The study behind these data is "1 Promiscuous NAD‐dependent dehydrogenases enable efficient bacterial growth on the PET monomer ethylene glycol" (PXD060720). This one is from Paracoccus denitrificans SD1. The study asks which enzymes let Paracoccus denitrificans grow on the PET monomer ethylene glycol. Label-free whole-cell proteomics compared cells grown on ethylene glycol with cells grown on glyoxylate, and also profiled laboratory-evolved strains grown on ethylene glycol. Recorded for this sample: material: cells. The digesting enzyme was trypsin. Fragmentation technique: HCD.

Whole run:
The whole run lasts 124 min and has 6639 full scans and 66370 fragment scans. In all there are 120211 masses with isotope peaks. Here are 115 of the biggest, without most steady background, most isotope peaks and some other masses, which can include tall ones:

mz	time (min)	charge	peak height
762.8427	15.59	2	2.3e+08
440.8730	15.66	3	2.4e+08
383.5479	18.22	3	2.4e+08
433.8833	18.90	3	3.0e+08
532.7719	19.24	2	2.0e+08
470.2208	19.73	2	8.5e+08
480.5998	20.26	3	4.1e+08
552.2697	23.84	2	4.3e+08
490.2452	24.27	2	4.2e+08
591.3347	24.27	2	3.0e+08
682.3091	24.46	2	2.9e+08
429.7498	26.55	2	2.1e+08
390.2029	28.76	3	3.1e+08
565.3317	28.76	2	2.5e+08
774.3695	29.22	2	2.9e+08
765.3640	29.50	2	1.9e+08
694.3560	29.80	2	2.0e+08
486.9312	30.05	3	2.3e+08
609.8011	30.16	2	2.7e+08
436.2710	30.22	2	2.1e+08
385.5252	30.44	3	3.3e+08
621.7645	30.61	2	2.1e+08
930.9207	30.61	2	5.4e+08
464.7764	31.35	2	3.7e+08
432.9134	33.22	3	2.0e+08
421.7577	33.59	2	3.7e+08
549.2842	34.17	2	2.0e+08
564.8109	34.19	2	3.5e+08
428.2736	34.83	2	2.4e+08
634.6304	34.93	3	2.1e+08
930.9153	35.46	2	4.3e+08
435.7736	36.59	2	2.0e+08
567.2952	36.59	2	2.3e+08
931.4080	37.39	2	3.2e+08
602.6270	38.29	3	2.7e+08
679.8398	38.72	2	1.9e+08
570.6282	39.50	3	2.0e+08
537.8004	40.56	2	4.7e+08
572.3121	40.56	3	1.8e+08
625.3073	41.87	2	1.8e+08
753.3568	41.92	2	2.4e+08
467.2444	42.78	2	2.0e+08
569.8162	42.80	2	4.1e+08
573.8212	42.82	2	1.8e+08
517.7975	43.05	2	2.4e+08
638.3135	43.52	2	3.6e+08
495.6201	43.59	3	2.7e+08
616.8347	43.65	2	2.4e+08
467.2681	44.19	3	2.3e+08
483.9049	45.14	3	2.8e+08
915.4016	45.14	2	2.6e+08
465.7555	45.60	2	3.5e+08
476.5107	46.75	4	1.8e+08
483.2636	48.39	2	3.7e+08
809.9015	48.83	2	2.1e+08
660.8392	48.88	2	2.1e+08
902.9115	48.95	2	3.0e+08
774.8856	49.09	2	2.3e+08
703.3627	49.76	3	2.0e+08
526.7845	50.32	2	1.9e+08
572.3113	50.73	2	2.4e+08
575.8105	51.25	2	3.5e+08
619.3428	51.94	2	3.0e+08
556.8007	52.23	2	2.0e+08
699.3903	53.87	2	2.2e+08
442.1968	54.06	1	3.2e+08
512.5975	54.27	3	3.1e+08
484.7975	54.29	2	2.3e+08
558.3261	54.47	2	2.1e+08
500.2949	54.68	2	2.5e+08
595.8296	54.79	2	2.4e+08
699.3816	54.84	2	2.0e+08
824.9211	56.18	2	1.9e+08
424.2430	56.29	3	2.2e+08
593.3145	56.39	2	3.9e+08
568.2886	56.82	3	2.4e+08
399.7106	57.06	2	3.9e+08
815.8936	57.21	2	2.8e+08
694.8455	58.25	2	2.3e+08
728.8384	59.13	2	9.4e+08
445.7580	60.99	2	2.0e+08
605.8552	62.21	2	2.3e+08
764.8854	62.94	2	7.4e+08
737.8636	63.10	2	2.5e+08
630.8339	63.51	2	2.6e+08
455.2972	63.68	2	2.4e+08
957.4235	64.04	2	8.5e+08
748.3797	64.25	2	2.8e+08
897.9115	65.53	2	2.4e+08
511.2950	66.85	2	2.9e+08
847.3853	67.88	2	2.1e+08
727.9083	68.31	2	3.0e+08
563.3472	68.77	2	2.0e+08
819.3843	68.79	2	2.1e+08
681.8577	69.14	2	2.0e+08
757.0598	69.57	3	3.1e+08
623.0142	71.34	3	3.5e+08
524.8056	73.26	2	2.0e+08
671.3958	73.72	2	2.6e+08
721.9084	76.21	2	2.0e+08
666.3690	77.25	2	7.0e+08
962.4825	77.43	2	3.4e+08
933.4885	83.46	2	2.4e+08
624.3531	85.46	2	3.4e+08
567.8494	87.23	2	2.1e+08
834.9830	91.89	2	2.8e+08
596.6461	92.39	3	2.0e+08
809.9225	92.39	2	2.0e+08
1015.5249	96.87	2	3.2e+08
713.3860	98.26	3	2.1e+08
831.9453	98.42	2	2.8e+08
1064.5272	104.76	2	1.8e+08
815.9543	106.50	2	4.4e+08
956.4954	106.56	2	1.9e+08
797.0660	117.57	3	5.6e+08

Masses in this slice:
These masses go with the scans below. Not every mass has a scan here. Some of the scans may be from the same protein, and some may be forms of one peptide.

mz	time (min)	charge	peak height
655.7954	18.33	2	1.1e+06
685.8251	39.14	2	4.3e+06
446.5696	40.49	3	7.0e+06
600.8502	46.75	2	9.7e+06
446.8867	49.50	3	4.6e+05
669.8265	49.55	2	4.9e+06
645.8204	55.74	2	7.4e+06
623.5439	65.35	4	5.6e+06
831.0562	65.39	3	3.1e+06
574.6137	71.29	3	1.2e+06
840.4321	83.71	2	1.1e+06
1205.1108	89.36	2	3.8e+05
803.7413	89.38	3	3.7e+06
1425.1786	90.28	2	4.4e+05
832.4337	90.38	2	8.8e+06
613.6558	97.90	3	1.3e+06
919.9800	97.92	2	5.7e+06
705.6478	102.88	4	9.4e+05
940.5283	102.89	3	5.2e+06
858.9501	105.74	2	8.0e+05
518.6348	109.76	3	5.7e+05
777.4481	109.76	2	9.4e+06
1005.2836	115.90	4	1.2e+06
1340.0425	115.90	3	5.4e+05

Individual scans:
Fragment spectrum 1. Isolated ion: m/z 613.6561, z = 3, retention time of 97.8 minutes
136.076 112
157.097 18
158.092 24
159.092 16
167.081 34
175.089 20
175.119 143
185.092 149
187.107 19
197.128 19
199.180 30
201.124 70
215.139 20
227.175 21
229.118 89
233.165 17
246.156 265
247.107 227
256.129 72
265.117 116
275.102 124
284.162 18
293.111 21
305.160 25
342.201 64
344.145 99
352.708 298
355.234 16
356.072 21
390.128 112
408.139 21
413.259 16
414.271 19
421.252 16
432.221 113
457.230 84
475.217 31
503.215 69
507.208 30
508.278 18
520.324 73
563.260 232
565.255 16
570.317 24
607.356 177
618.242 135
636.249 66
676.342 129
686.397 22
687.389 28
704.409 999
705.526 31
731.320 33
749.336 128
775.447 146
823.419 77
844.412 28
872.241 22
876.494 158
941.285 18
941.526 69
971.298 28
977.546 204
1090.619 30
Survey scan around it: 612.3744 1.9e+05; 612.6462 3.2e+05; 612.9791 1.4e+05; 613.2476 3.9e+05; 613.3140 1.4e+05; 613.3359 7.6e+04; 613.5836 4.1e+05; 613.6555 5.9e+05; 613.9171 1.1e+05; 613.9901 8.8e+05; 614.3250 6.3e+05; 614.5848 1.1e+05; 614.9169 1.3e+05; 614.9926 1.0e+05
Assignments:
175.12	y1
421.25	y3
520.32	y4
607.36	y5
704.41	y6
352.71	y6++
775.45	y7
876.49	y8
977.55	y9
1090.62	y10
293.11	b2
408.14	b3
636.25	b5
749.34	b6
158.09	y1-NH3
305.16	y2-NH3
686.40	y6-H2O
687.39	y6-NH3
275.10	b2-H2O
390.13	b3-H2O
503.22	b4-H2O
618.24	b5-H2O
731.32	b6-H2O
844.41	b7-H2O
265.12	a2
157.10	int. PS-CO
167.08	int. PS-H2O
185.09	int. PS
187.11	int. SV
197.13	int. IT-H2O
199.18	int. LI-CO
201.12	int. DL-CO
215.14	int. IT
227.18	int. LI
229.12	int. DL
256.13	int. APS
284.16	int. PSV
342.20	int. LDL
344.15	int. DLD
457.23	int. DLDL
507.21	int. YDLD
136.08	immonium Y
Best hit: EYDLDLITTAPSVVFR
Conf.: almost certain, 99%
Runners-up: none found
Protein: Elongation factor 4 (lepA, A1BAD7)

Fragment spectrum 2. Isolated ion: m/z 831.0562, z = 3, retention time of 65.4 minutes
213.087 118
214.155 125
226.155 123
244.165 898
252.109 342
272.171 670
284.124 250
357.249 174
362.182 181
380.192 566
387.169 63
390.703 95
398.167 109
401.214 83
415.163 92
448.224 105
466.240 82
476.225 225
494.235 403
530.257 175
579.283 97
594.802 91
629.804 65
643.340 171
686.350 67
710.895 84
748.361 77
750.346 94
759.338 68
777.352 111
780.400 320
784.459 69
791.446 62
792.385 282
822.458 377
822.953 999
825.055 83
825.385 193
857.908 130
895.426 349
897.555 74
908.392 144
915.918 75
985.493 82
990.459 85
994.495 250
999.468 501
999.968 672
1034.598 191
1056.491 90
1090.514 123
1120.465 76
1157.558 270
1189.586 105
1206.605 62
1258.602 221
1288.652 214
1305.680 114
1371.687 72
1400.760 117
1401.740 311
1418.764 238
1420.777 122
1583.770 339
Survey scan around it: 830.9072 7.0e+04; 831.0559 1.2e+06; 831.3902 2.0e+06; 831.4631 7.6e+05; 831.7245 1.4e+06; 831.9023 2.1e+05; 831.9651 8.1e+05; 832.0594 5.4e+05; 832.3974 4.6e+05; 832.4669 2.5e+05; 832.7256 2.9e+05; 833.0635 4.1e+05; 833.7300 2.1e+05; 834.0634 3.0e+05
Assignments:
272.17	y2
401.21	y3
530.26	y4
643.34	y5
780.40	y6
390.70	y6++
895.43	y7
994.50	y8
1157.56	y9
579.28	y9++
1258.60	y10
629.80	y10++
1371.69	y11
686.35	y11++
1583.77	y13
792.39	y13++
857.91	y14++
999.47	y17++
1056.49	y18++
750.35	y19+++
380.19	b3
494.24	b4
777.35	b7
908.39	b8
1120.47	b10
990.46	y17-H2O++
362.18	b3-H2O
476.23	b4-H2O
759.34	b7-H2O
466.24	a4
825.06	parent-H2O+++
825.39	parent-NH3+++
213.09	int. PD
252.11	int. HN
284.12	int. PAD
398.17	int. NPAD
415.16	int. PADM
999.97	y17++ M+1
Best hit: ELHNPADMPDLTYVDHIEEPR
Conf.: almost certain, 99%
Runners-up: none found
Protein: Elongation factor 4 (lepA, A1BAD7)
Probable co-eluting peptide: QIGDTIHINDVVLPK [z=2] - y2 244.17, y3 357.25, y7 784.46, y9 1034.60, b11 1206.61, b12 1305.68, b13 1418.76, y13 1420.78

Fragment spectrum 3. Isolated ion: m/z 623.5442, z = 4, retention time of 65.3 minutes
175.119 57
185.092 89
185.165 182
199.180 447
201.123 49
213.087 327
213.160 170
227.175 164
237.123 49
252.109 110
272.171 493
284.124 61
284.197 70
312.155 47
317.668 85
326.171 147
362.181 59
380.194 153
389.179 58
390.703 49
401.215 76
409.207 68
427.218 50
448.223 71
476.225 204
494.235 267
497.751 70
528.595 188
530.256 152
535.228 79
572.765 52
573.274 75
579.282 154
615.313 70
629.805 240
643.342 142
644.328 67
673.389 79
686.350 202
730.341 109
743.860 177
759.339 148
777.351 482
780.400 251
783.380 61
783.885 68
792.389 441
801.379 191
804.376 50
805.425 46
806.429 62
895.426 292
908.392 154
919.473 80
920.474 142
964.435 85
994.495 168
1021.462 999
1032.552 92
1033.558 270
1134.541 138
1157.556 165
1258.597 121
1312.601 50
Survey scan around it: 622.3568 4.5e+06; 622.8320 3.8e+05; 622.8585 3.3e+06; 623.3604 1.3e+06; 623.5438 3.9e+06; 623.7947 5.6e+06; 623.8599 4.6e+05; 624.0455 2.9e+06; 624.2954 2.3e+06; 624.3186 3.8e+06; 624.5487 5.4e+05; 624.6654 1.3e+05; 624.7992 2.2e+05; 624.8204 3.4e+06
The same neutral mass as scan 2, at another charge and at about the same time. Recurring here: that scan's y7, y8, y9, y9++, y10, y10++, y11++ and y13++.
Assignments:
175.12	y1
272.17	y2
401.22	y3
530.26	y4
643.34	y5
780.40	y6
390.70	y6++
895.43	y7
994.50	y8
497.75	y8++
1157.56	y9
579.28	y9++
1258.60	y10
629.81	y10++
686.35	y11++
743.86	y12++
792.39	y13++
528.60	y13+++
380.19	b3
494.24	b4
777.35	b7
389.18	b7++
908.39	b8
783.38	y13-H2O++
362.18	b3-H2O
476.23	b4-H2O
573.27	b5-H2O
759.34	b7-H2O
185.09	int. PD-CO
213.09	int. PD
252.11	int. HN
284.12	int. PAD
326.17	int. PDL
427.22	int. PDLT
783.89	y13-H2O++ M+1
Best hit: ELHNPADMPDLTYVDHIEEPR
Conf.: almost certain, 99%
Runners-up: none found
Protein: Elongation factor 4 (lepA, A1BAD7)

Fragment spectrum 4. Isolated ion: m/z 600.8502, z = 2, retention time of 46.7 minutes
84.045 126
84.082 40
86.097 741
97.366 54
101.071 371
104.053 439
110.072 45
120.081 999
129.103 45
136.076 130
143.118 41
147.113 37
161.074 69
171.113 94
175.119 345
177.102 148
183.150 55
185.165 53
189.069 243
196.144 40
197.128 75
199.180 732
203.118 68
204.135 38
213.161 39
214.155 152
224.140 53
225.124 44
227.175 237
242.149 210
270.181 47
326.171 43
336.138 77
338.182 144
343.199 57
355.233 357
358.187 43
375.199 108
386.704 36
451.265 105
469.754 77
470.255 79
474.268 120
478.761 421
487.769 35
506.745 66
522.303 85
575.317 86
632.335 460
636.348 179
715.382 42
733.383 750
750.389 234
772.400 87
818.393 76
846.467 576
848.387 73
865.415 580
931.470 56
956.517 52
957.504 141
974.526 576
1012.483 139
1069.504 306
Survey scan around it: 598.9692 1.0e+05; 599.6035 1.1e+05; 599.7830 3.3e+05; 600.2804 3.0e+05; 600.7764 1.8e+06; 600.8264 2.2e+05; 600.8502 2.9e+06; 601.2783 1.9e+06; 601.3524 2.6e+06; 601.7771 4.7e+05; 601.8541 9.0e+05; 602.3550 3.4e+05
Assignments:
175.12	y1
375.20	y3
474.27	y4
575.32	y5
632.34	y6
733.38	y7
846.47	y8
974.53	y9
487.77	y9++
227.18	b2
355.23	b3
358.19	y7-H2O++
956.52	y9-H2O
957.50	y9-NH3
478.76	y9-H2O++
199.18	a2
143.12	int. VA-CO
171.11	int. VA
214.16	int. IQ-CO
242.15	int. IQ
343.20	int. QLT
84.05	immonium E-H2O
86.10	immonium L/I
101.07	immonium Q
Best hit: LIQLTGTVAER
Conf.: almost certain, 99%
Runners-up: none found
Protein: Elongation factor 4 (lepA, A1BAD7)
Probable co-eluting peptide: MGFDNNALYR [z=2] - b2 189.07, b3 336.14, y2 338.18, y3 451.27, y4 522.30, y5 636.35, y6 750.39, y7 865.42, y8 1012.48, y9 1069.50

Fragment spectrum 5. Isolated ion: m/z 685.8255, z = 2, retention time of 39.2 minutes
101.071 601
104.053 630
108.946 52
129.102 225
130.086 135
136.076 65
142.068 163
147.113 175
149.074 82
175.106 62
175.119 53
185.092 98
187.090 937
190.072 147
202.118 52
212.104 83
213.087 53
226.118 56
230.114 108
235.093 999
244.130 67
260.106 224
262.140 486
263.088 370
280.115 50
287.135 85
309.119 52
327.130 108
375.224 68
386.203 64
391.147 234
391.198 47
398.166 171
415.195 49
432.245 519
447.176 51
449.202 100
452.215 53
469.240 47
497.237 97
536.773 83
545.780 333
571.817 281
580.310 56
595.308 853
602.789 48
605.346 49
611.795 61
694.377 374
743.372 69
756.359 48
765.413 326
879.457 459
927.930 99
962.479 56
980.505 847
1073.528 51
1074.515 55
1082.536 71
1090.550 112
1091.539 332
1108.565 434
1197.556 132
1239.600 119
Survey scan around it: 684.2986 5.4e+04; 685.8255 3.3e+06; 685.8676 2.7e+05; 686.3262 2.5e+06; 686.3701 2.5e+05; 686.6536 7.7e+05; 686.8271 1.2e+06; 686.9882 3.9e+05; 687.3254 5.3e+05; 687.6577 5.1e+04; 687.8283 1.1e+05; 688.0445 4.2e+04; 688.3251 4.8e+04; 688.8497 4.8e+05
Assignments:
147.11	y1
262.14	y2
375.22	y3
432.25	y4
595.31	y5
694.38	y6
765.41	y7
879.46	y8
980.51	y9
1108.57	y10
1239.60	y11
263.09	b2
391.15	b3
129.10	y1-H2O
130.09	y1-NH3
244.13	y2-H2O
1090.55	y10-H2O
1091.54	y10-NH3
545.78	y10-H2O++
611.80	y11-NH3++
235.09	a2
202.12	int. QT-CO
212.10	int. QT-H2O
230.11	int. QT
260.11	int. MQ
287.14	int. TNA
386.20	int. TNAV
391.20	int. AVYG
415.20	int. QTNA
449.20	int. YGID
101.07	immonium Q
104.05	immonium M
136.08	immonium Y
Best hit: MMQTNAVYGIDK
Conf.: almost certain, 99%
Runners-up: none found
Protein: Elongation factor 4 (lepA, A1BAD7)

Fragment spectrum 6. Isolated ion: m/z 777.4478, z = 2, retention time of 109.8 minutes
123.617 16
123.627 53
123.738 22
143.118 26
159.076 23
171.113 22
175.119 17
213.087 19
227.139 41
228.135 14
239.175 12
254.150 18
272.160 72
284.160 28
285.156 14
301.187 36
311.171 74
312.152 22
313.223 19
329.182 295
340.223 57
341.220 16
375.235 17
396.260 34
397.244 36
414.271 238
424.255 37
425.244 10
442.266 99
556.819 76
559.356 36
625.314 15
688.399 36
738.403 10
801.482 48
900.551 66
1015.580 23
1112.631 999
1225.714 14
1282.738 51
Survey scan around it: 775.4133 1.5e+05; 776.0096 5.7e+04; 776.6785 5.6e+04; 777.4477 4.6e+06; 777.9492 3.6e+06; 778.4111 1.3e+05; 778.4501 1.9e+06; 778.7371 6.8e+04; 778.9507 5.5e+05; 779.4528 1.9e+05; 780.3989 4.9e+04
Assignments:
175.12	y1
375.24	y3
559.36	y5
688.40	y6
801.48	y7
900.55	y8
1015.58	y9
1112.63	y10
556.82	y10++
1225.71	y11
1282.74	y12
159.08	b2
272.16	b3
329.18	b4
442.27	b5
254.15	b3-H2O
311.17	b4-H2O
424.26	b5-H2O
301.19	a4
414.27	a5
143.12	int. GL-CO
171.11	int. GL
213.09	int. PD
228.14	int. GLG
341.22	int. GLGI
Best hit: TGLGIPDVLEAIVTR
Conf.: almost certain, 99%
Runners-up: none found
Protein: Elongation factor 4 (lepA, A1BAD7)

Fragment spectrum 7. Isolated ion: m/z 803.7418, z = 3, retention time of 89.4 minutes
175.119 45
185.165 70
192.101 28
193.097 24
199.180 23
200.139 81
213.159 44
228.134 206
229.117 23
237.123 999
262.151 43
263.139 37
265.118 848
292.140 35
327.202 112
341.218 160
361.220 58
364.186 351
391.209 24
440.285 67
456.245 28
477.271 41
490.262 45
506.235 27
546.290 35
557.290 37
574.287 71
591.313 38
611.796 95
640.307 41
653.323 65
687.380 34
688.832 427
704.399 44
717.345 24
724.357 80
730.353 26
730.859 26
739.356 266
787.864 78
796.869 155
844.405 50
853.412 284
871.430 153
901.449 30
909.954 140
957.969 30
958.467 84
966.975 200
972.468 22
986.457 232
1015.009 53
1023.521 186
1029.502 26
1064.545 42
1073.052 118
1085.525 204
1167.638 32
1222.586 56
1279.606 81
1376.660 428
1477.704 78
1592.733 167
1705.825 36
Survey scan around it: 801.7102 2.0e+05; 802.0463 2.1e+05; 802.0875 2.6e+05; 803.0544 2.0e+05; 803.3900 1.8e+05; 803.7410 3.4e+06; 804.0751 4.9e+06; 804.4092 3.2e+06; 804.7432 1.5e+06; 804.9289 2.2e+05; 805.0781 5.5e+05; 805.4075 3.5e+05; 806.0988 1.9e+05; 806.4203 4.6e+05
Assignments:
175.12	y1
262.15	y2
361.22	y3
490.26	y4
653.32	y5
724.36	y6
871.43	y7
986.46	y8
1085.53	y9
1222.59	y10
611.80	y10++
1279.61	y11
640.31	y11++
1376.66	y12
688.83	y12++
1477.70	y13
739.36	y13++
1592.73	y14
796.87	y14++
1705.83	y15
853.41	y15++
909.95	y16++
966.98	y17++
1023.52	y18++
1073.05	y19++
265.12	b2
364.19	b3
477.27	b4
591.31	b5
704.40	b6
730.35	y13-H2O++
787.86	y14-H2O++
844.41	y15-H2O++
901.45	y16-NH3++
957.97	y17-H2O++
958.47	y17-NH3++
1015.01	y18-NH3++
1064.55	y19-NH3++
574.29	b5-NH3
237.12	a2
185.17	int. VL-CO
200.14	int. LN-CO
213.16	int. VL
228.13	int. LN
229.12	int. ID
263.14	int. YV
292.14	int. PGH
327.20	int. VLN
341.22	int. LNL
391.21	int. PGHV
440.29	int. VLNL
456.25	int. NLID
506.24	int. PGHVD
730.86	y13-H2O++ M+1
Best hit: TYVLNLIDTPGHVDFAYEVSR
Conf.: almost certain, 99%
Runners-up: none found
Protein: Elongation factor 4 (lepA, A1BAD7)

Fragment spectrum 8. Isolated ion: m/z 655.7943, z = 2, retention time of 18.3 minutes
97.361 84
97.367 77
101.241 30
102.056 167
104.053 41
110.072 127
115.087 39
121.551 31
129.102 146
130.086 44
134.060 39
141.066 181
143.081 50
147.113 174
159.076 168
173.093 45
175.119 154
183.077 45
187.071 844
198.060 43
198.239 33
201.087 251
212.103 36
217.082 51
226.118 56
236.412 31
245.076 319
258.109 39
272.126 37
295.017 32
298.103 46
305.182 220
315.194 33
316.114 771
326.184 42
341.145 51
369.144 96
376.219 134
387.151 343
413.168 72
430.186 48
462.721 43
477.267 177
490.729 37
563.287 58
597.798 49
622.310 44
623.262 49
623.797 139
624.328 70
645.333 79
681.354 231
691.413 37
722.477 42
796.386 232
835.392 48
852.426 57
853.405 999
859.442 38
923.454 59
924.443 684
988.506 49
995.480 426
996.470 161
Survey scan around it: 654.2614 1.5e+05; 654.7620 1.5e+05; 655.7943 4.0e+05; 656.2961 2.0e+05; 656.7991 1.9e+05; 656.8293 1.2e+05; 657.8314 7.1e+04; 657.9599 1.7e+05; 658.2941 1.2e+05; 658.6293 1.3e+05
Assignments:
147.11	y1
305.18	y3
376.22	y4
477.27	y5
681.35	y7
796.39	y8
853.41	y9
924.44	y10
462.72	y10++
995.48	y11
187.07	b2
316.11	b3
387.15	b4
129.10	y1-H2O
130.09	y1-NH3
835.39	y9-H2O
298.10	b3-H2O
369.14	b4-H2O
159.08	a2
115.09	int. AA-CO
143.08	int. AA
173.09	int. TA
183.08	int. EA-H2O
201.09	int. EA
217.08	int. DE-CO
245.08	int. DE
272.13	int. EAA
102.06	immonium E
Best hit: ADEAAGN[Deamidated]GFTASAK
Conf.: almost certain, 99%
Runners-up: none found
Protein: Alpha/beta hydrolase (Pden_0478, A1AZ96)

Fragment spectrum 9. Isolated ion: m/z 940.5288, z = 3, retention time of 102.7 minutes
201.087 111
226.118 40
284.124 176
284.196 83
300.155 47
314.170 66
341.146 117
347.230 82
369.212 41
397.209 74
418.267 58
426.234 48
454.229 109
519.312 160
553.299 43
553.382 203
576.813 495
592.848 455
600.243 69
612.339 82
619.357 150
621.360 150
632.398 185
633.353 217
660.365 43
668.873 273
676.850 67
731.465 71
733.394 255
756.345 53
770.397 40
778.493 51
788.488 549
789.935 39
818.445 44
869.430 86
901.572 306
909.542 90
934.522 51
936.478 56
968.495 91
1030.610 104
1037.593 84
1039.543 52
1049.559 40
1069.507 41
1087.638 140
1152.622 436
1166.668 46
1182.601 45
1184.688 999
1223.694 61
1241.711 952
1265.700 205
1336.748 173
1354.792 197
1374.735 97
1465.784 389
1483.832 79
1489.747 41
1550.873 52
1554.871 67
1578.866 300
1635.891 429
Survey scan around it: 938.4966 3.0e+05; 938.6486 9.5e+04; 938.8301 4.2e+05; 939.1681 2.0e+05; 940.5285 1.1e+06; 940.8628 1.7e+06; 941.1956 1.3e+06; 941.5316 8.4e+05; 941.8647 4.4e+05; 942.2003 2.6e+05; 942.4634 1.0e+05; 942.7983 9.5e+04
Assignments:
347.23	y3
418.27	y4
519.31	y5
632.40	y6
731.47	y7
788.49	y8
901.57	y9
1030.61	y10
1087.64	y11
1184.69	y12
592.85	y12++
1241.71	y13
621.36	y13++
1354.79	y14
1483.83	y15
1554.87	y16
284.20	b3
553.38	b5
778.49	b7
909.54	b8
1037.59	b9
1152.62	b10
576.81	b10++
1265.70	b11
633.35	b11++
1336.75	b12
668.87	b12++
1465.78	b13
733.39	b13++
1578.87	b14
789.94	b14++
1635.89	b15
818.45	b15++
1166.67	y12-H2O
1223.69	y13-H2O
660.37	b12-NH3++
1550.87	a14
934.52	parent-H2O+++
201.09	int. AE
226.12	int. PQ
284.12	int. PGE
300.16	int. DIA
314.17	int. IAE
341.15	int. GPGE
397.21	int. ELGP
454.23	int. PGEIG
553.30	int. PGEIGV
600.24	int. PQMQD
Best hit: LAVLRPQMQDIAELGPGEIGVLTASIK
Conf.: almost certain, 99%
Runners-up: none found
Protein: Elongation factor 4 (lepA, A1BAD7)

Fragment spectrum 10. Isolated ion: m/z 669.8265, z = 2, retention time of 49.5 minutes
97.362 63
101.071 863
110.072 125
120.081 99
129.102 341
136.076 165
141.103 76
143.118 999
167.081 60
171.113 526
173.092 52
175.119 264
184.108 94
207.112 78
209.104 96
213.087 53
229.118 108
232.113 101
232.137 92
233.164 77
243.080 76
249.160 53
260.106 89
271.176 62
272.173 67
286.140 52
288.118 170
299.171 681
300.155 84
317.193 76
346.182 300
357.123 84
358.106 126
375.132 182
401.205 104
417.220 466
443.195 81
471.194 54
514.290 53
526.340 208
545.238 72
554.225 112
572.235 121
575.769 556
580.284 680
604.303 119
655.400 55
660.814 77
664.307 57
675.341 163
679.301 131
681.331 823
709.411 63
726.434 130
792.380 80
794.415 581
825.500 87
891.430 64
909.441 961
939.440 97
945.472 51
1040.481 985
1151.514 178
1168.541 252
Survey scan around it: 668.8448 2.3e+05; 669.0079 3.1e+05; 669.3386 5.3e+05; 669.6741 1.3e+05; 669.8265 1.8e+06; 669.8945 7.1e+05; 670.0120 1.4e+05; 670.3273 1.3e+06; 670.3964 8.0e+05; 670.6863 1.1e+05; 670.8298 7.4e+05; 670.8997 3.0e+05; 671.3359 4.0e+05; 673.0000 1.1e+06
Assignments:
175.12	y1
346.18	y3
417.22	y4
580.28	y5
681.33	y6
794.42	y7
909.44	y8
1040.48	y9
1168.54	y10
171.11	b2
299.17	b3
545.24	b5
664.31	y6-NH3
891.43	y8-H2O
1151.51	y10-NH3
575.77	y10-H2O++
143.12	a2
271.18	a3
660.81	parent-H2O++
229.12	int. DL
232.11	int. QM-CO
260.11	int. QM
375.13	int. QMD
101.07	immonium Q
136.08	immonium Y
Best hit: GIQMDLTYAGNR
Conf.: almost certain, 99%
Runners-up: none found
Protein: Elongation factor 4 (lepA, A1BAD7)
Probable co-eluting peptide: AYSNQVQVVAGNVATADAAR [z=3] - y3 317.19, y6 604.30, y7 675.34, y10 945.47

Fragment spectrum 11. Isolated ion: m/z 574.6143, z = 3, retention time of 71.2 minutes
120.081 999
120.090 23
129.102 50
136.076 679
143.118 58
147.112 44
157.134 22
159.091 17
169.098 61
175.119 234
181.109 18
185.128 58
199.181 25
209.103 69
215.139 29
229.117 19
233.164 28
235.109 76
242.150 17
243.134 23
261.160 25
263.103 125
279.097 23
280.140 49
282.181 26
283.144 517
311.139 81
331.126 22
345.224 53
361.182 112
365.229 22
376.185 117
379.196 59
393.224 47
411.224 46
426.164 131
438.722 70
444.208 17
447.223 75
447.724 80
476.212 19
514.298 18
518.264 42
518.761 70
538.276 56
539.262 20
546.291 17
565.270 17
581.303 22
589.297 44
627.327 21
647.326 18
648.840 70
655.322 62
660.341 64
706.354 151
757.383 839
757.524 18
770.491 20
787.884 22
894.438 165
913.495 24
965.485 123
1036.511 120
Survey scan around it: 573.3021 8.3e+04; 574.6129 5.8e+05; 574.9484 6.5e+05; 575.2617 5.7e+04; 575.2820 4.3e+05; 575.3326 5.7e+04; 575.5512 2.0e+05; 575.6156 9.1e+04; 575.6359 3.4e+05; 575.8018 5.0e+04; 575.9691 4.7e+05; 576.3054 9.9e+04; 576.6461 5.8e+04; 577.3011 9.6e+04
Assignments:
175.12	y1
361.18	y3
476.21	y4
589.30	y5
660.34	y6
757.38	y7
379.20	y7++
894.44	y8
447.72	y8++
965.49	y9
1036.51	y10
518.76	y10++
648.84	y12++
706.35	y13++
787.88	y14++
311.14	b2
426.16	b3
438.72	y8-H2O++
283.14	a2
157.13	int. LA-CO
169.10	int. PA
181.11	int. AH-CO
185.13	int. LA
209.10	int. AH
229.12	int. ID
233.16	int. FL-CO
235.11	int. DF-CO
261.16	int. FL
263.10	int. DF
279.10	int. YD
280.14	int. AAH
282.18	int. PAI
376.19	int. DFL
393.22	int. LAAH
447.22	int. DFLA
120.08	immonium F
136.08	immonium Y
Best hit: FYDFLAAHPAIDADR
Conf.: almost certain, 99%
Runners-up: none found
Protein: Alpha/beta hydrolase (Pden_0478, A1AZ96)

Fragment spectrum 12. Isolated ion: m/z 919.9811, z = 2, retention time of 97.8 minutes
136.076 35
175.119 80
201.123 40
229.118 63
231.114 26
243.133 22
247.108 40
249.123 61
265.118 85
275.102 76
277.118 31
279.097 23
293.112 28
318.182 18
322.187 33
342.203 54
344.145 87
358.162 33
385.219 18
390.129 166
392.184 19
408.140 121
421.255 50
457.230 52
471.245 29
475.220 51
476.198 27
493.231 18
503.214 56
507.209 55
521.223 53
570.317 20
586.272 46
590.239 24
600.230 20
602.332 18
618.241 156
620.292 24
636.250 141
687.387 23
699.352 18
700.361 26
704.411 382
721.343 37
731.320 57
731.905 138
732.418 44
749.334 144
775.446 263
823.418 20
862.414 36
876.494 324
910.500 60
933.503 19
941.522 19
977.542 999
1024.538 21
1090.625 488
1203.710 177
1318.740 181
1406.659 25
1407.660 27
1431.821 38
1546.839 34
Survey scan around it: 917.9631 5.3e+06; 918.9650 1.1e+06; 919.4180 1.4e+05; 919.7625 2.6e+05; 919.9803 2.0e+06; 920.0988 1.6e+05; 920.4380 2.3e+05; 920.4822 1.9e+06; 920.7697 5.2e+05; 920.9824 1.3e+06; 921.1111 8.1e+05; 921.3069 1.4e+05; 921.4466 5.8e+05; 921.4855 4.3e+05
Same neutral mass as scan 1, at another charge and at about the same time. The peaks in common include that scan's b6, y1, y3, y6, y7, y8, y9 and y10.
Assignments:
175.12	y1
322.19	y2
421.26	y3
704.41	y6
775.45	y7
876.49	y8
977.54	y9
1090.63	y10
1203.71	y11
1318.74	y12
1431.82	y13
1546.84	y14
293.11	b2
408.14	b3
521.22	b4
636.25	b5
749.33	b6
862.41	b7
687.39	y6-NH3
275.10	b2-H2O
390.13	b3-H2O
503.21	b4-H2O
618.24	b5-H2O
731.32	b6-H2O
265.12	a2
493.23	a4
721.34	a6
201.12	int. DL-CO
229.12	int. DL
279.10	int. YD
342.20	int. LDL
344.15	int. DLD
392.18	int. YDL
457.23	int. DLDL
507.21	int. YDLD
136.08	immonium Y
Best hit: EYDLDLITTAPSVVFR
Conf.: almost certain, 99%
Runners-up: none found
Protein: Elongation factor 4 (lepA, A1BAD7)
Probable co-eluting peptide: EFFGSSQLSQFMDQTNPLSEVTHK [z=3] - b2 277.12, y3 385.22, y6 700.36, y8 910.50, y9 1024.54

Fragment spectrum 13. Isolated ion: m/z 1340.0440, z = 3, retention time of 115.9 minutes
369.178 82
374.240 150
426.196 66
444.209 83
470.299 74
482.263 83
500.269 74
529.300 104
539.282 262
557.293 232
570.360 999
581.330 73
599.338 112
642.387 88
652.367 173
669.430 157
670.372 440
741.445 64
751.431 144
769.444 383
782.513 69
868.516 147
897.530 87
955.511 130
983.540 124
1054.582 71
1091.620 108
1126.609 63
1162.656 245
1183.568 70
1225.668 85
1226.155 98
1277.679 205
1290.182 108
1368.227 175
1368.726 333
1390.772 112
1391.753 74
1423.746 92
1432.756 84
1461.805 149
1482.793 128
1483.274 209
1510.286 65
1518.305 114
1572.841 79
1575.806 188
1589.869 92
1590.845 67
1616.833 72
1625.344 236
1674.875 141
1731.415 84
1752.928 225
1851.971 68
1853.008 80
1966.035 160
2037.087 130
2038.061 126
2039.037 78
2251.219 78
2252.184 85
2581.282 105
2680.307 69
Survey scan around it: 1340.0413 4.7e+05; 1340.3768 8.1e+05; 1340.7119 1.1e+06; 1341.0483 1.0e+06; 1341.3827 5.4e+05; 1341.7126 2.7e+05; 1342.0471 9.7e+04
Assignments:
374.24	y3
570.36	y5
669.43	y6
782.51	y7
897.53	y8
1091.62	y10
1162.66	y11
1277.68	y12
1390.77	y13
1461.81	y14
1589.87	y15
1752.93	y16
1966.04	y18
2037.09	y19
2251.22	y21
1225.67	y23++
1290.18	y24++
1368.23	y26++
1482.79	y28++
1518.31	y29++
1575.81	y30++
1625.34	y31++
1674.88	y32++
1731.42	y33++
444.21	b5
557.29	b6
670.37	b7
769.44	b8
868.52	b9
983.54	b10
1054.58	b11
1572.84	y15-NH3
1423.75	y27-NH3++
1616.83	y31-NH3++
426.20	b5-H2O
539.28	b6-H2O
652.37	b7-H2O
751.43	b8-H2O
529.30	a6
1368.73	y26++ M+1
Best hit: AVEGSLLVVDATQGVEAQTLANVYQAIDAGHDIVPVLNK
Conf.: almost certain, 99%
Runners-up: none found
Protein: Elongation factor 4 (lepA, A1BAD7)

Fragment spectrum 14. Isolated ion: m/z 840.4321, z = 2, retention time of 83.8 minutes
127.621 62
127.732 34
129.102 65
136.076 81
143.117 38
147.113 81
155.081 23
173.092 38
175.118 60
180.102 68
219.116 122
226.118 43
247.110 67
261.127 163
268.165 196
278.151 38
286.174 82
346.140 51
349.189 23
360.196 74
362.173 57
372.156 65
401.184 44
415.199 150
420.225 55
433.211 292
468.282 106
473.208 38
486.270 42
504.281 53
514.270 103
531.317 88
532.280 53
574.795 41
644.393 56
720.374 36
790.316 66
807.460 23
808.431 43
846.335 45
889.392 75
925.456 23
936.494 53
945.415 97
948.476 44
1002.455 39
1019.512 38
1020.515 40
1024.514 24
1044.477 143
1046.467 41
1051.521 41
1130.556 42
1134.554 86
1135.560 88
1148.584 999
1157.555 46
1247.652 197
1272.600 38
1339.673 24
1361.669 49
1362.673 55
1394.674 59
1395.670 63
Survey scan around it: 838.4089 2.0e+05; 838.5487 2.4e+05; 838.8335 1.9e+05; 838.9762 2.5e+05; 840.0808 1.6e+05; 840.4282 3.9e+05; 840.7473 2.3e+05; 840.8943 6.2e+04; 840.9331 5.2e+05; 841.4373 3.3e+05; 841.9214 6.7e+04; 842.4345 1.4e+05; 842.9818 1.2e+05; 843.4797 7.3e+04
Assignments:
147.11	y1
531.32	y5
644.39	y6
807.46	y7
936.49	y8
1051.52	y9
1148.58	y10
574.80	y10++
1247.65	y11
1394.67	y12
173.09	b2
286.17	b3
433.21	b4
532.28	b5
129.10	y1-H2O
1130.56	y10-H2O
155.08	b2-H2O
268.17	b3-H2O
415.20	b4-H2O
468.28	b5-CH4SO
514.27	b5-H2O
504.28	a5
808.43	parent-CH4SO++
219.12	int. M[Oxidation]V-CO
247.11	int. M[Oxidation]V
261.13	int. IM[Oxidation]
360.20	int. IM[Oxidation]V
362.17	int. TIM[Oxidation]
136.08	immonium Y
1395.67	y12 M+1
Best hit: ATIM[Oxidation]VPDEYLGDVLK
Conf.: almost certain, 99%
Runners-up: none found
Protein: Elongation factor 4 (lepA, A1BAD7)

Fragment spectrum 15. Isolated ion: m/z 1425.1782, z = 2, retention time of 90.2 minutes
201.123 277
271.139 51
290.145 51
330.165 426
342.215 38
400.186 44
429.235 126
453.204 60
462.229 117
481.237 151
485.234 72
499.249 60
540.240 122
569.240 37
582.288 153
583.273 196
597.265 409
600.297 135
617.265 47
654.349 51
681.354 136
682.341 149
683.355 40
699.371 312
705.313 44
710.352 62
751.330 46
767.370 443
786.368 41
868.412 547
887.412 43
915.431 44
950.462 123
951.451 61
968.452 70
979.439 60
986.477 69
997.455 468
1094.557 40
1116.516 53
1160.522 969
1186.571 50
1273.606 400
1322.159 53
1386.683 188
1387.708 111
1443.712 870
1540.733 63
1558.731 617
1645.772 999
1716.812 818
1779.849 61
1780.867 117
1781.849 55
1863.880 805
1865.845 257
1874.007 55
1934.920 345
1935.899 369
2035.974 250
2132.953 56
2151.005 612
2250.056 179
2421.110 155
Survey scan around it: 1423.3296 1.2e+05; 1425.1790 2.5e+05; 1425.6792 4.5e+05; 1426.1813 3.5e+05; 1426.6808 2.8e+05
Assignments: -
Best hit: no confident match

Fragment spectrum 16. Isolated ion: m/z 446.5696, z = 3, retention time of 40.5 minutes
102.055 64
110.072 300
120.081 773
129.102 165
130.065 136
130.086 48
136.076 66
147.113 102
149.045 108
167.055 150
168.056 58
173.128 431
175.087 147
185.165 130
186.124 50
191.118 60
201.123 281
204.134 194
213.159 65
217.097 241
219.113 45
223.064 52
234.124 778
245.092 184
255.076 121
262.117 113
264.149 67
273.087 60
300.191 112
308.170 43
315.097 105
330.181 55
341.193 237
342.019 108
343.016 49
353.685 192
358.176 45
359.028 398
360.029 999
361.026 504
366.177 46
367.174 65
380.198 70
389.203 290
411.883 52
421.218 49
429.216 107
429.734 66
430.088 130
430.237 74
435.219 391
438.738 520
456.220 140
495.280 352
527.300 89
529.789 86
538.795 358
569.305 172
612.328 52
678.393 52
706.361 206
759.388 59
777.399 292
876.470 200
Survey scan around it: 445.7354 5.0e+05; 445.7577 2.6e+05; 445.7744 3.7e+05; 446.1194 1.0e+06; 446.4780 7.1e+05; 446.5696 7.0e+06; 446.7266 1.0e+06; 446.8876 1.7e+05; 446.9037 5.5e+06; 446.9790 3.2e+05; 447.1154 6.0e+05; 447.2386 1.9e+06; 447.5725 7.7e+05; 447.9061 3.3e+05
Assignments:
147.11	y1
204.13	y2
341.19	y3
456.22	y4
569.31	y5
706.36	y6
353.69	y6++
777.40	y7
389.20	y7++
876.47	y8
438.74	y8++
495.28	y9++
538.80	y10++
612.33	y11++
262.12	b2
129.10	y1-H2O
130.09	y1-NH3
186.12	y2-H2O
759.39	y7-H2O
380.20	y7-H2O++
429.73	y8-H2O++
529.79	y10-H2O++
245.09	b2-NH3
234.12	a2
173.13	int. SI-CO
185.17	int. IV-CO
201.12	int. SI
213.16	int. IV
300.19	int. SIV
308.17	int. VAH
366.18	int. HID
110.07	immonium H
120.08	immonium F
Best hit: NFSIVAHIDHGK
Conf.: almost certain, 99%
Runners-up: none found
Protein: Elongation factor 4 (lepA, A1BAD7)

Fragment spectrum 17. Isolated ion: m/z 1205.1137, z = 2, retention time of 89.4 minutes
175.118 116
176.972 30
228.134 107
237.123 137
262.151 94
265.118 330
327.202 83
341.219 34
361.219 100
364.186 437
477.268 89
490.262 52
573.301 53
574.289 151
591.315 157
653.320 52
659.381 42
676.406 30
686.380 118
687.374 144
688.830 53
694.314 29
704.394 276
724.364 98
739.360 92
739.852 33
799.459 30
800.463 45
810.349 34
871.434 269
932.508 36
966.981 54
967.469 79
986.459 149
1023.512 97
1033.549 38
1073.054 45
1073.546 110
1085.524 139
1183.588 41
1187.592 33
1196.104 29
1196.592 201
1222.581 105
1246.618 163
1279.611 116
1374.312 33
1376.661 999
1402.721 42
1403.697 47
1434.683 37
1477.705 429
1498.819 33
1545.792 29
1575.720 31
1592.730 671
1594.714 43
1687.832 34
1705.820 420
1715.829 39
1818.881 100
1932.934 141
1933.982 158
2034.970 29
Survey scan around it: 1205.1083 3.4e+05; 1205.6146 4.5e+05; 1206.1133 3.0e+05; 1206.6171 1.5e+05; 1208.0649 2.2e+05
The same neutral mass as scan 7, in a different charge state and at about the same time. The peaks in common include scan 7's y12++, y13, y13++, y14, y15, y17++, y18++ and y19++.
Assignments:
175.12	y1
262.15	y2
361.22	y3
490.26	y4
653.32	y5
724.36	y6
871.43	y7
986.46	y8
1085.52	y9
1222.58	y10
1279.61	y11
1376.66	y12
688.83	y12++
1477.71	y13
739.36	y13++
1592.73	y14
1705.82	y15
1818.88	y16
1932.93	y17
966.98	y17++
1023.51	y18++
1073.05	y19++
265.12	b2
364.19	b3
477.27	b4
591.32	b5
704.39	b6
932.51	b8
1033.55	b9
1575.72	y14-NH3
1687.83	y15-H2O
573.30	b5-H2O
574.29	b5-NH3
686.38	b6-H2O
687.37	b6-NH3
799.46	b7-H2O
800.46	b7-NH3
237.12	a2
676.41	a6
1196.10	parent-H2O++
1196.59	parent-NH3++
228.13	int. LN
327.20	int. VLN
341.22	int. LNL
1073.55	y19++ M+1
Best hit: TYVLNLIDTPGHVDFAYEVSR
Conf.: highly likely, 90%
Runners-up: none found
Protein: Elongation factor 4 (lepA, A1BAD7)

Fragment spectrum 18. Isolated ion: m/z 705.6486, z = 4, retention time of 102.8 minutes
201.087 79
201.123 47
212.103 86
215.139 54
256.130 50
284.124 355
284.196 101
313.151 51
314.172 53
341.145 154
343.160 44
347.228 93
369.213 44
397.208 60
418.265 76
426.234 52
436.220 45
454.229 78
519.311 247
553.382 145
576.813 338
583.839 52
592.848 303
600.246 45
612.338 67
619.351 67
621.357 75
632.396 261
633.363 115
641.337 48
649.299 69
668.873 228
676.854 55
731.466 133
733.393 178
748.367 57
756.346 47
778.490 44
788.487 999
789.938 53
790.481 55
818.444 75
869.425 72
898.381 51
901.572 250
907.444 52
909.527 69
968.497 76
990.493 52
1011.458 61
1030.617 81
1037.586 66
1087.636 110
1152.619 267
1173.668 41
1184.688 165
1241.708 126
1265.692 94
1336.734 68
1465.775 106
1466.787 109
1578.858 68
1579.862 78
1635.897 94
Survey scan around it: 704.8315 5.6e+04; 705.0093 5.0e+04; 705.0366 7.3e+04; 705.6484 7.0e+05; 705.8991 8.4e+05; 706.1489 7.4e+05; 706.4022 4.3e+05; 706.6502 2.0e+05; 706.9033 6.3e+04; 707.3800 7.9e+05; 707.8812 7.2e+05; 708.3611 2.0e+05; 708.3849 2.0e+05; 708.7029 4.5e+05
The same neutral mass as scan 9, in a different charge state and at about the same time. The peaks in common include scan 9's y8, y9, y10, y11, y12, y12++, y13 and y13++.
Assignments:
347.23	y3
418.27	y4
519.31	y5
632.40	y6
731.47	y7
788.49	y8
901.57	y9
1030.62	y10
1087.64	y11
1184.69	y12
592.85	y12++
1241.71	y13
621.36	y13++
284.20	b3
553.38	b5
778.49	b7
909.53	b8
1037.59	b9
1152.62	b10
576.81	b10++
1265.69	b11
633.36	b11++
1336.73	b12
668.87	b12++
1465.78	b13
733.39	b13++
1578.86	b14
789.94	b14++
1635.90	b15
818.44	b15++
201.12	y4-NH3++
583.84	y12-H2O++
1466.79	y15-NH3
201.09	int. AE
212.10	int. GPG
215.14	int. LT
284.12	int. PGE
314.17	int. IAE
341.15	int. GPGE
397.21	int. ELGP
454.23	int. PGEIG
600.25	int. PQMQD
1579.86	b14 M+1
Best hit: LAVLRPQMQDIAELGPGEIGVLTASIK
Conf.: almost certain, 99%
Runners-up: none found
Protein: Elongation factor 4 (lepA, A1BAD7)

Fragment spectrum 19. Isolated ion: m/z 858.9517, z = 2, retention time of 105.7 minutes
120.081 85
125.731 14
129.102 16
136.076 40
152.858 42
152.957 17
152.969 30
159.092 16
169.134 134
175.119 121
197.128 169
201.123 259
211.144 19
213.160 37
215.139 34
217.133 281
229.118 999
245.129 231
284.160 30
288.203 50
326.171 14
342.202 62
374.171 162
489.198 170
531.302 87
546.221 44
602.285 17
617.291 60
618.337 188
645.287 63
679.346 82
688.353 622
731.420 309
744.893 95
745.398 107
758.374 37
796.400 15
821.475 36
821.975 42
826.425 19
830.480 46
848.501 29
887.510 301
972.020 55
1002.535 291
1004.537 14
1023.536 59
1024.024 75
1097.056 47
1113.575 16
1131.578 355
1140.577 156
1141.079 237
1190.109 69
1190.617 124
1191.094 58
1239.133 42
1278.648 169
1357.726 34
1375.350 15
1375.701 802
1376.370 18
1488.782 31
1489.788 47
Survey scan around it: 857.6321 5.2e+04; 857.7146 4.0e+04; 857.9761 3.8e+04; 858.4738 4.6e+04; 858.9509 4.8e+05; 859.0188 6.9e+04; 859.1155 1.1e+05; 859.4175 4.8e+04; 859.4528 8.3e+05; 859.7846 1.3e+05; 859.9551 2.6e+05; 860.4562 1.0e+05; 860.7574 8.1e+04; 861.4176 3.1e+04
Assignments:
175.12	y1
288.20	y2
531.30	y4
618.34	y5
731.42	y6
830.48	y7
887.51	y8
1002.54	y9
1131.58	y10
1278.65	y11
1375.70	y12
688.35	y12++
1488.78	y13
744.89	y13++
229.12	b2
342.20	b3
1113.58	y10-H2O
679.35	y12-H2O++
201.12	a2
211.14	int. IP
213.16	int. VL
217.13	int. PF-CO
245.13	int. PF
374.17	int. PFE
489.20	int. PFED
546.22	int. PFEDG
645.29	int. PFEDGV
120.08	immonium F
159.09	immonium W
745.40	y13++ M+1
1489.79	y13 M+1
Best hit: VEIPFEDGVLSGWLR
Conf.: almost certain, 99%
Runners-up: none found
Protein: Alpha/beta hydrolase (Pden_0478, A1AZ96)

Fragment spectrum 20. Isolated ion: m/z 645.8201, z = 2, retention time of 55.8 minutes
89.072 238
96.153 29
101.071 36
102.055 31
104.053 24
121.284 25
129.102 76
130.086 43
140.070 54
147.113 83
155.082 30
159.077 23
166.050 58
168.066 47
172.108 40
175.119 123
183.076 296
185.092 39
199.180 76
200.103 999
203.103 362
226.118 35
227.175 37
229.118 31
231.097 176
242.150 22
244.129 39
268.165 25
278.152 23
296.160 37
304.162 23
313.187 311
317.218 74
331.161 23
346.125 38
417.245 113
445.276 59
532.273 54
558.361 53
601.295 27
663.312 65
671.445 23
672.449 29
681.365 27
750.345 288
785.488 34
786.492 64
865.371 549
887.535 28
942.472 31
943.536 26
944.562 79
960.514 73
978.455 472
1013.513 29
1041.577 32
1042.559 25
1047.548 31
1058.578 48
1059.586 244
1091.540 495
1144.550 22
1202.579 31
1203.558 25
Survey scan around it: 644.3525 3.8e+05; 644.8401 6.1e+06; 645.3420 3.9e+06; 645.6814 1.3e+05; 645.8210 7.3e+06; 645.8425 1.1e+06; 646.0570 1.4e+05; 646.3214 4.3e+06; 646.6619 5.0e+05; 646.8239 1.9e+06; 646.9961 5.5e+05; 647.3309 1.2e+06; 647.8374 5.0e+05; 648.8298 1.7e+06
Assignments:
175.12	y1
304.16	y2
417.25	y3
532.27	y4
663.31	y5
750.35	y6
865.37	y7
978.46	y8
1091.54	y9
200.10	b2
313.19	b3
1202.58	y10-NH3
601.30	y10-H2O++
183.08	b2-NH3
296.16	b3-NH3
172.11	a2
199.18	int. LL-CO
227.18	int. LL
229.12	int. LD
242.15	int. QL
101.07	immonium Q
102.06	immonium E
104.05	immonium M
Best hit: AQLLDSMDIER
Conf.: almost certain, 99%
Runners-up: none found
Protein: Elongation factor 4 (lepA, A1BAD7)
Probable co-eluting peptide: TEDGTNLLQGLK [z=2] - y1 147.11, b2 231.10, y3 317.22, b3 346.13, y4 445.28, y5 558.36, y6 671.45, y7 785.49, y10 1058.58

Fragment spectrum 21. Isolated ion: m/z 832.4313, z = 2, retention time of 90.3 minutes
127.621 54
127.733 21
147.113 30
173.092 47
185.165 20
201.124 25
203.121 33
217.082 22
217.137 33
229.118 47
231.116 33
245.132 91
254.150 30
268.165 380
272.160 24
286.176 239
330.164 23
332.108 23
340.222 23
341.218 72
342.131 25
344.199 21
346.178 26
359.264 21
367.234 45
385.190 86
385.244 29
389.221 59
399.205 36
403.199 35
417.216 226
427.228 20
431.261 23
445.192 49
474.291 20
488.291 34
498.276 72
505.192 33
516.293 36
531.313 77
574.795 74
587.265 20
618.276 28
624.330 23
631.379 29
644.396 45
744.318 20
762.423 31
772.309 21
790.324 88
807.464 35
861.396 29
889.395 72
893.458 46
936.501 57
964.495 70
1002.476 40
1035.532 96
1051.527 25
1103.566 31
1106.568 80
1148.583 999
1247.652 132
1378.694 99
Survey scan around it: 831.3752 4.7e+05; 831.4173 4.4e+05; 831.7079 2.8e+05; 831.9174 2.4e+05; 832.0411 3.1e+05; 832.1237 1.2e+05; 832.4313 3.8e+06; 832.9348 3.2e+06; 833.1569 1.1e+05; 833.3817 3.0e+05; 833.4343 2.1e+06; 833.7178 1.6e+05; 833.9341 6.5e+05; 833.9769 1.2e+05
Relative to scan 14, this peptide measures about 16.00 Da lighter. The peaks in common include that scan's y5, y6, y7, y8, y9, y10, y10++ and y11. Moved by the same mass: scan 14's b4 to 417.22, y12 to 1378.69.
Assignments:
147.11	y1
359.26	y3
474.29	y4
531.31	y5
644.40	y6
807.46	y7
936.50	y8
1051.53	y9
1148.58	y10
574.80	y10++
1247.65	y11
624.33	y11++
1378.69	y12
173.09	b2
286.18	b3
417.22	b4
268.17	b3-H2O
399.21	b4-H2O
498.28	b5-H2O
389.22	a4
203.12	int. MV-CO
217.14	int. IM-CO
231.12	int. MV
245.13	int. IM
342.13	int. PDE
344.20	int. IMV
346.18	int. TIM
505.19	int. PDEY
618.28	int. PDEYL
Best hit: ATIMVPDEYLGDVLK
Conf.: almost certain, 99%
Runners-up: none found
Protein: Elongation factor 4 (lepA, A1BAD7)

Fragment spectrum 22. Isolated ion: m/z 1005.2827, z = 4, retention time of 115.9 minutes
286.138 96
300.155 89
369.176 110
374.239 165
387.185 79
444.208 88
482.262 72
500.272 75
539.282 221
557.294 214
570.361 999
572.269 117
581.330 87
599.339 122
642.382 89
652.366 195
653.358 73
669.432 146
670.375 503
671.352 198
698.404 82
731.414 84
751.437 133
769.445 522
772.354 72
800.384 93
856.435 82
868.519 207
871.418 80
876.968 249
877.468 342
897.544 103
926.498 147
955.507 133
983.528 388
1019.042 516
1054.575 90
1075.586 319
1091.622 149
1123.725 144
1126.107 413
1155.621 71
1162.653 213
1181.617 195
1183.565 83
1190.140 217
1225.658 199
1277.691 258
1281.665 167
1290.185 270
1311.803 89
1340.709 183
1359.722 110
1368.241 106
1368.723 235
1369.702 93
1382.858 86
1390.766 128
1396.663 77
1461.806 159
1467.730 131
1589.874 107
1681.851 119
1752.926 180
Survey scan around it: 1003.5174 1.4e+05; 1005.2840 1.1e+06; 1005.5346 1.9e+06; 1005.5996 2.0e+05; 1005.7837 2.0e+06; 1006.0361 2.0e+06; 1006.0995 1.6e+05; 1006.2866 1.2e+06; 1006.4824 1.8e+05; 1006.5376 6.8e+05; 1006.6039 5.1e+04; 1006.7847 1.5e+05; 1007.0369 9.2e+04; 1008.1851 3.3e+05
Same neutral mass as scan 13, in a different charge state and at about the same time. Recurring here: that scan's y12, y13, y14, y15, y16, y23++, y24++ and y26++.
Assignments:
374.24	y3
570.36	y5
669.43	y6
897.54	y8
1091.62	y10
1162.65	y11
1277.69	y12
1390.77	y13
1461.81	y14
731.41	y14++
1589.87	y15
1752.93	y16
876.97	y16++
926.50	y17++
1019.04	y19++
1075.59	y20++
1126.11	y21++
1190.14	y22++
1225.66	y23++
1290.19	y24++
1368.24	y26++
300.16	b3
444.21	b5
557.29	b6
670.38	b7
769.45	b8
868.52	b9
983.53	b10
1054.58	b11
1155.62	b12
1340.71	b14
1181.62	y22-NH3++
1281.67	y24-NH3++
1359.72	y26-NH3++
539.28	b6-H2O
652.37	b7-H2O
751.44	b8-H2O
642.38	a7
286.14	int. VEG
387.19	int. EGSL
877.47	y16++ M+1
Best hit: AVEGSLLVVDATQGVEAQTLANVYQAIDAGHDIVPVLNK
Conf.: almost certain, 99%
Runners-up: none found
Protein: Elongation factor 4 (lepA, A1BAD7)

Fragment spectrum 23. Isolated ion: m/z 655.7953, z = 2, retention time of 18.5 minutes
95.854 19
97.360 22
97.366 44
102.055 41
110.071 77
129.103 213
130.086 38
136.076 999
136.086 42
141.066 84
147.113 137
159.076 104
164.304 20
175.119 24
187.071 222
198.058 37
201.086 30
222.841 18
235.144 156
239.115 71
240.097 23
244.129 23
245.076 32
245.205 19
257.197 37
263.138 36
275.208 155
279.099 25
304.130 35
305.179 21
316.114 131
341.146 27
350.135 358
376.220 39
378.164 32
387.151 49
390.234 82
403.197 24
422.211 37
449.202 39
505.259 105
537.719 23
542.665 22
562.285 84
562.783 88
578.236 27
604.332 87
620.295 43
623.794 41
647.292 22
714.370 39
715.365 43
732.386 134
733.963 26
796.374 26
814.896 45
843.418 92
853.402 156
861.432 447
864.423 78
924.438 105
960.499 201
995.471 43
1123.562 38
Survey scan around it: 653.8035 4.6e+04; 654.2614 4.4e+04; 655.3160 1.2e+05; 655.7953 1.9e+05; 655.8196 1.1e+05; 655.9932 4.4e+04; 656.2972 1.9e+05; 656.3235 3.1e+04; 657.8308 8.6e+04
Same precursor as scan 8 and at about the same time. Recurring here: scan 8's b4, y1, y3, y4, y8, y9, y10 and y11.
Assignments:
147.11	y1
305.18	y3
376.22	y4
796.37	y8
853.40	y9
924.44	y10
995.47	y11
187.07	b2
316.11	b3
387.15	b4
129.10	y1-H2O
130.09	y1-NH3
159.08	a2
647.29	parent-NH3++
102.06	immonium E
Best hit: ADEAAGN[Deamidated]GFTASAK
Conf.: highly likely, 95%
Runners-up: none found
Protein: Alpha/beta hydrolase (Pden_0478, A1AZ96)

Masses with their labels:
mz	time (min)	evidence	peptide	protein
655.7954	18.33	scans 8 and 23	ADEAAGN[Deamidated]GFTASAK	Alpha/beta hydrolase (A1AZ96)
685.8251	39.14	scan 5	MMQTNAVYGIDK	lepA
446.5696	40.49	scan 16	NFSIVAHIDHGK	lepA
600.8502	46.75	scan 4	LIQLTGTVAER	lepA
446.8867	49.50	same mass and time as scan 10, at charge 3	GIQMDLTYAGNR	lepA
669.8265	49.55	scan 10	GIQMDLTYAGNR	lepA
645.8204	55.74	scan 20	AQLLDSMDIER	lepA
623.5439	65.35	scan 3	ELHNPADMPDLTYVDHIEEPR	lepA
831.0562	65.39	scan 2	ELHNPADMPDLTYVDHIEEPR	lepA
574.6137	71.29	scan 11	FYDFLAAHPAIDADR	Alpha/beta hydrolase (A1AZ96)
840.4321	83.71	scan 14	ATIM[Oxidation]VPDEYLGDVLK	lepA
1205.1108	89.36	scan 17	TYVLNLIDTPGHVDFAYEVSR	lepA
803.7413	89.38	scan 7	TYVLNLIDTPGHVDFAYEVSR	lepA
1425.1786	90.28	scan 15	not assigned	-
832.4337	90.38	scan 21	ATIMVPDEYLGDVLK	lepA
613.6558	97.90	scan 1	EYDLDLITTAPSVVFR	lepA
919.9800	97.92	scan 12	EYDLDLITTAPSVVFR	lepA
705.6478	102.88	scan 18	LAVLRPQMQDIAELGPGEIGVLTASIK	lepA
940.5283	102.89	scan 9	LAVLRPQMQDIAELGPGEIGVLTASIK	lepA
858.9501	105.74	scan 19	VEIPFEDGVLSGWLR	Alpha/beta hydrolase (A1AZ96)
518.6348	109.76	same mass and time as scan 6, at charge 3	TGLGIPDVLEAIVTR	lepA
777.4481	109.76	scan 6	TGLGIPDVLEAIVTR	lepA
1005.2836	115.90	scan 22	AVEGSLLVVDATQGVEAQTLANVYQAIDAGHDIVPVLNK	lepA
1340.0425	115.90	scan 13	AVEGSLLVVDATQGVEAQTLANVYQAIDAGHDIVPVLNK	lepA

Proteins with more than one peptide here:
- Scans 1, 2, 3, 4, 5, 6, 7, 9, 10, 12, 13, 14, 16, 17, 18, 20, 21 and 22: 12 peptides of Elongation factor 4 (lepA, A1BAD7). These scans cover residues 24-35, 42-52, 56-66, 88-108, 112-150, 183-197, 243-281, 376-391, 401-421, 424-438 and 445-456 of its 614 residues.
- Scans 8, 11, 19 and 23: 3 peptides of Alpha/beta hydrolase (Pden_0478, A1AZ96). These scans cover residues 68-81, 128-142 and 211-225 of its 388 residues.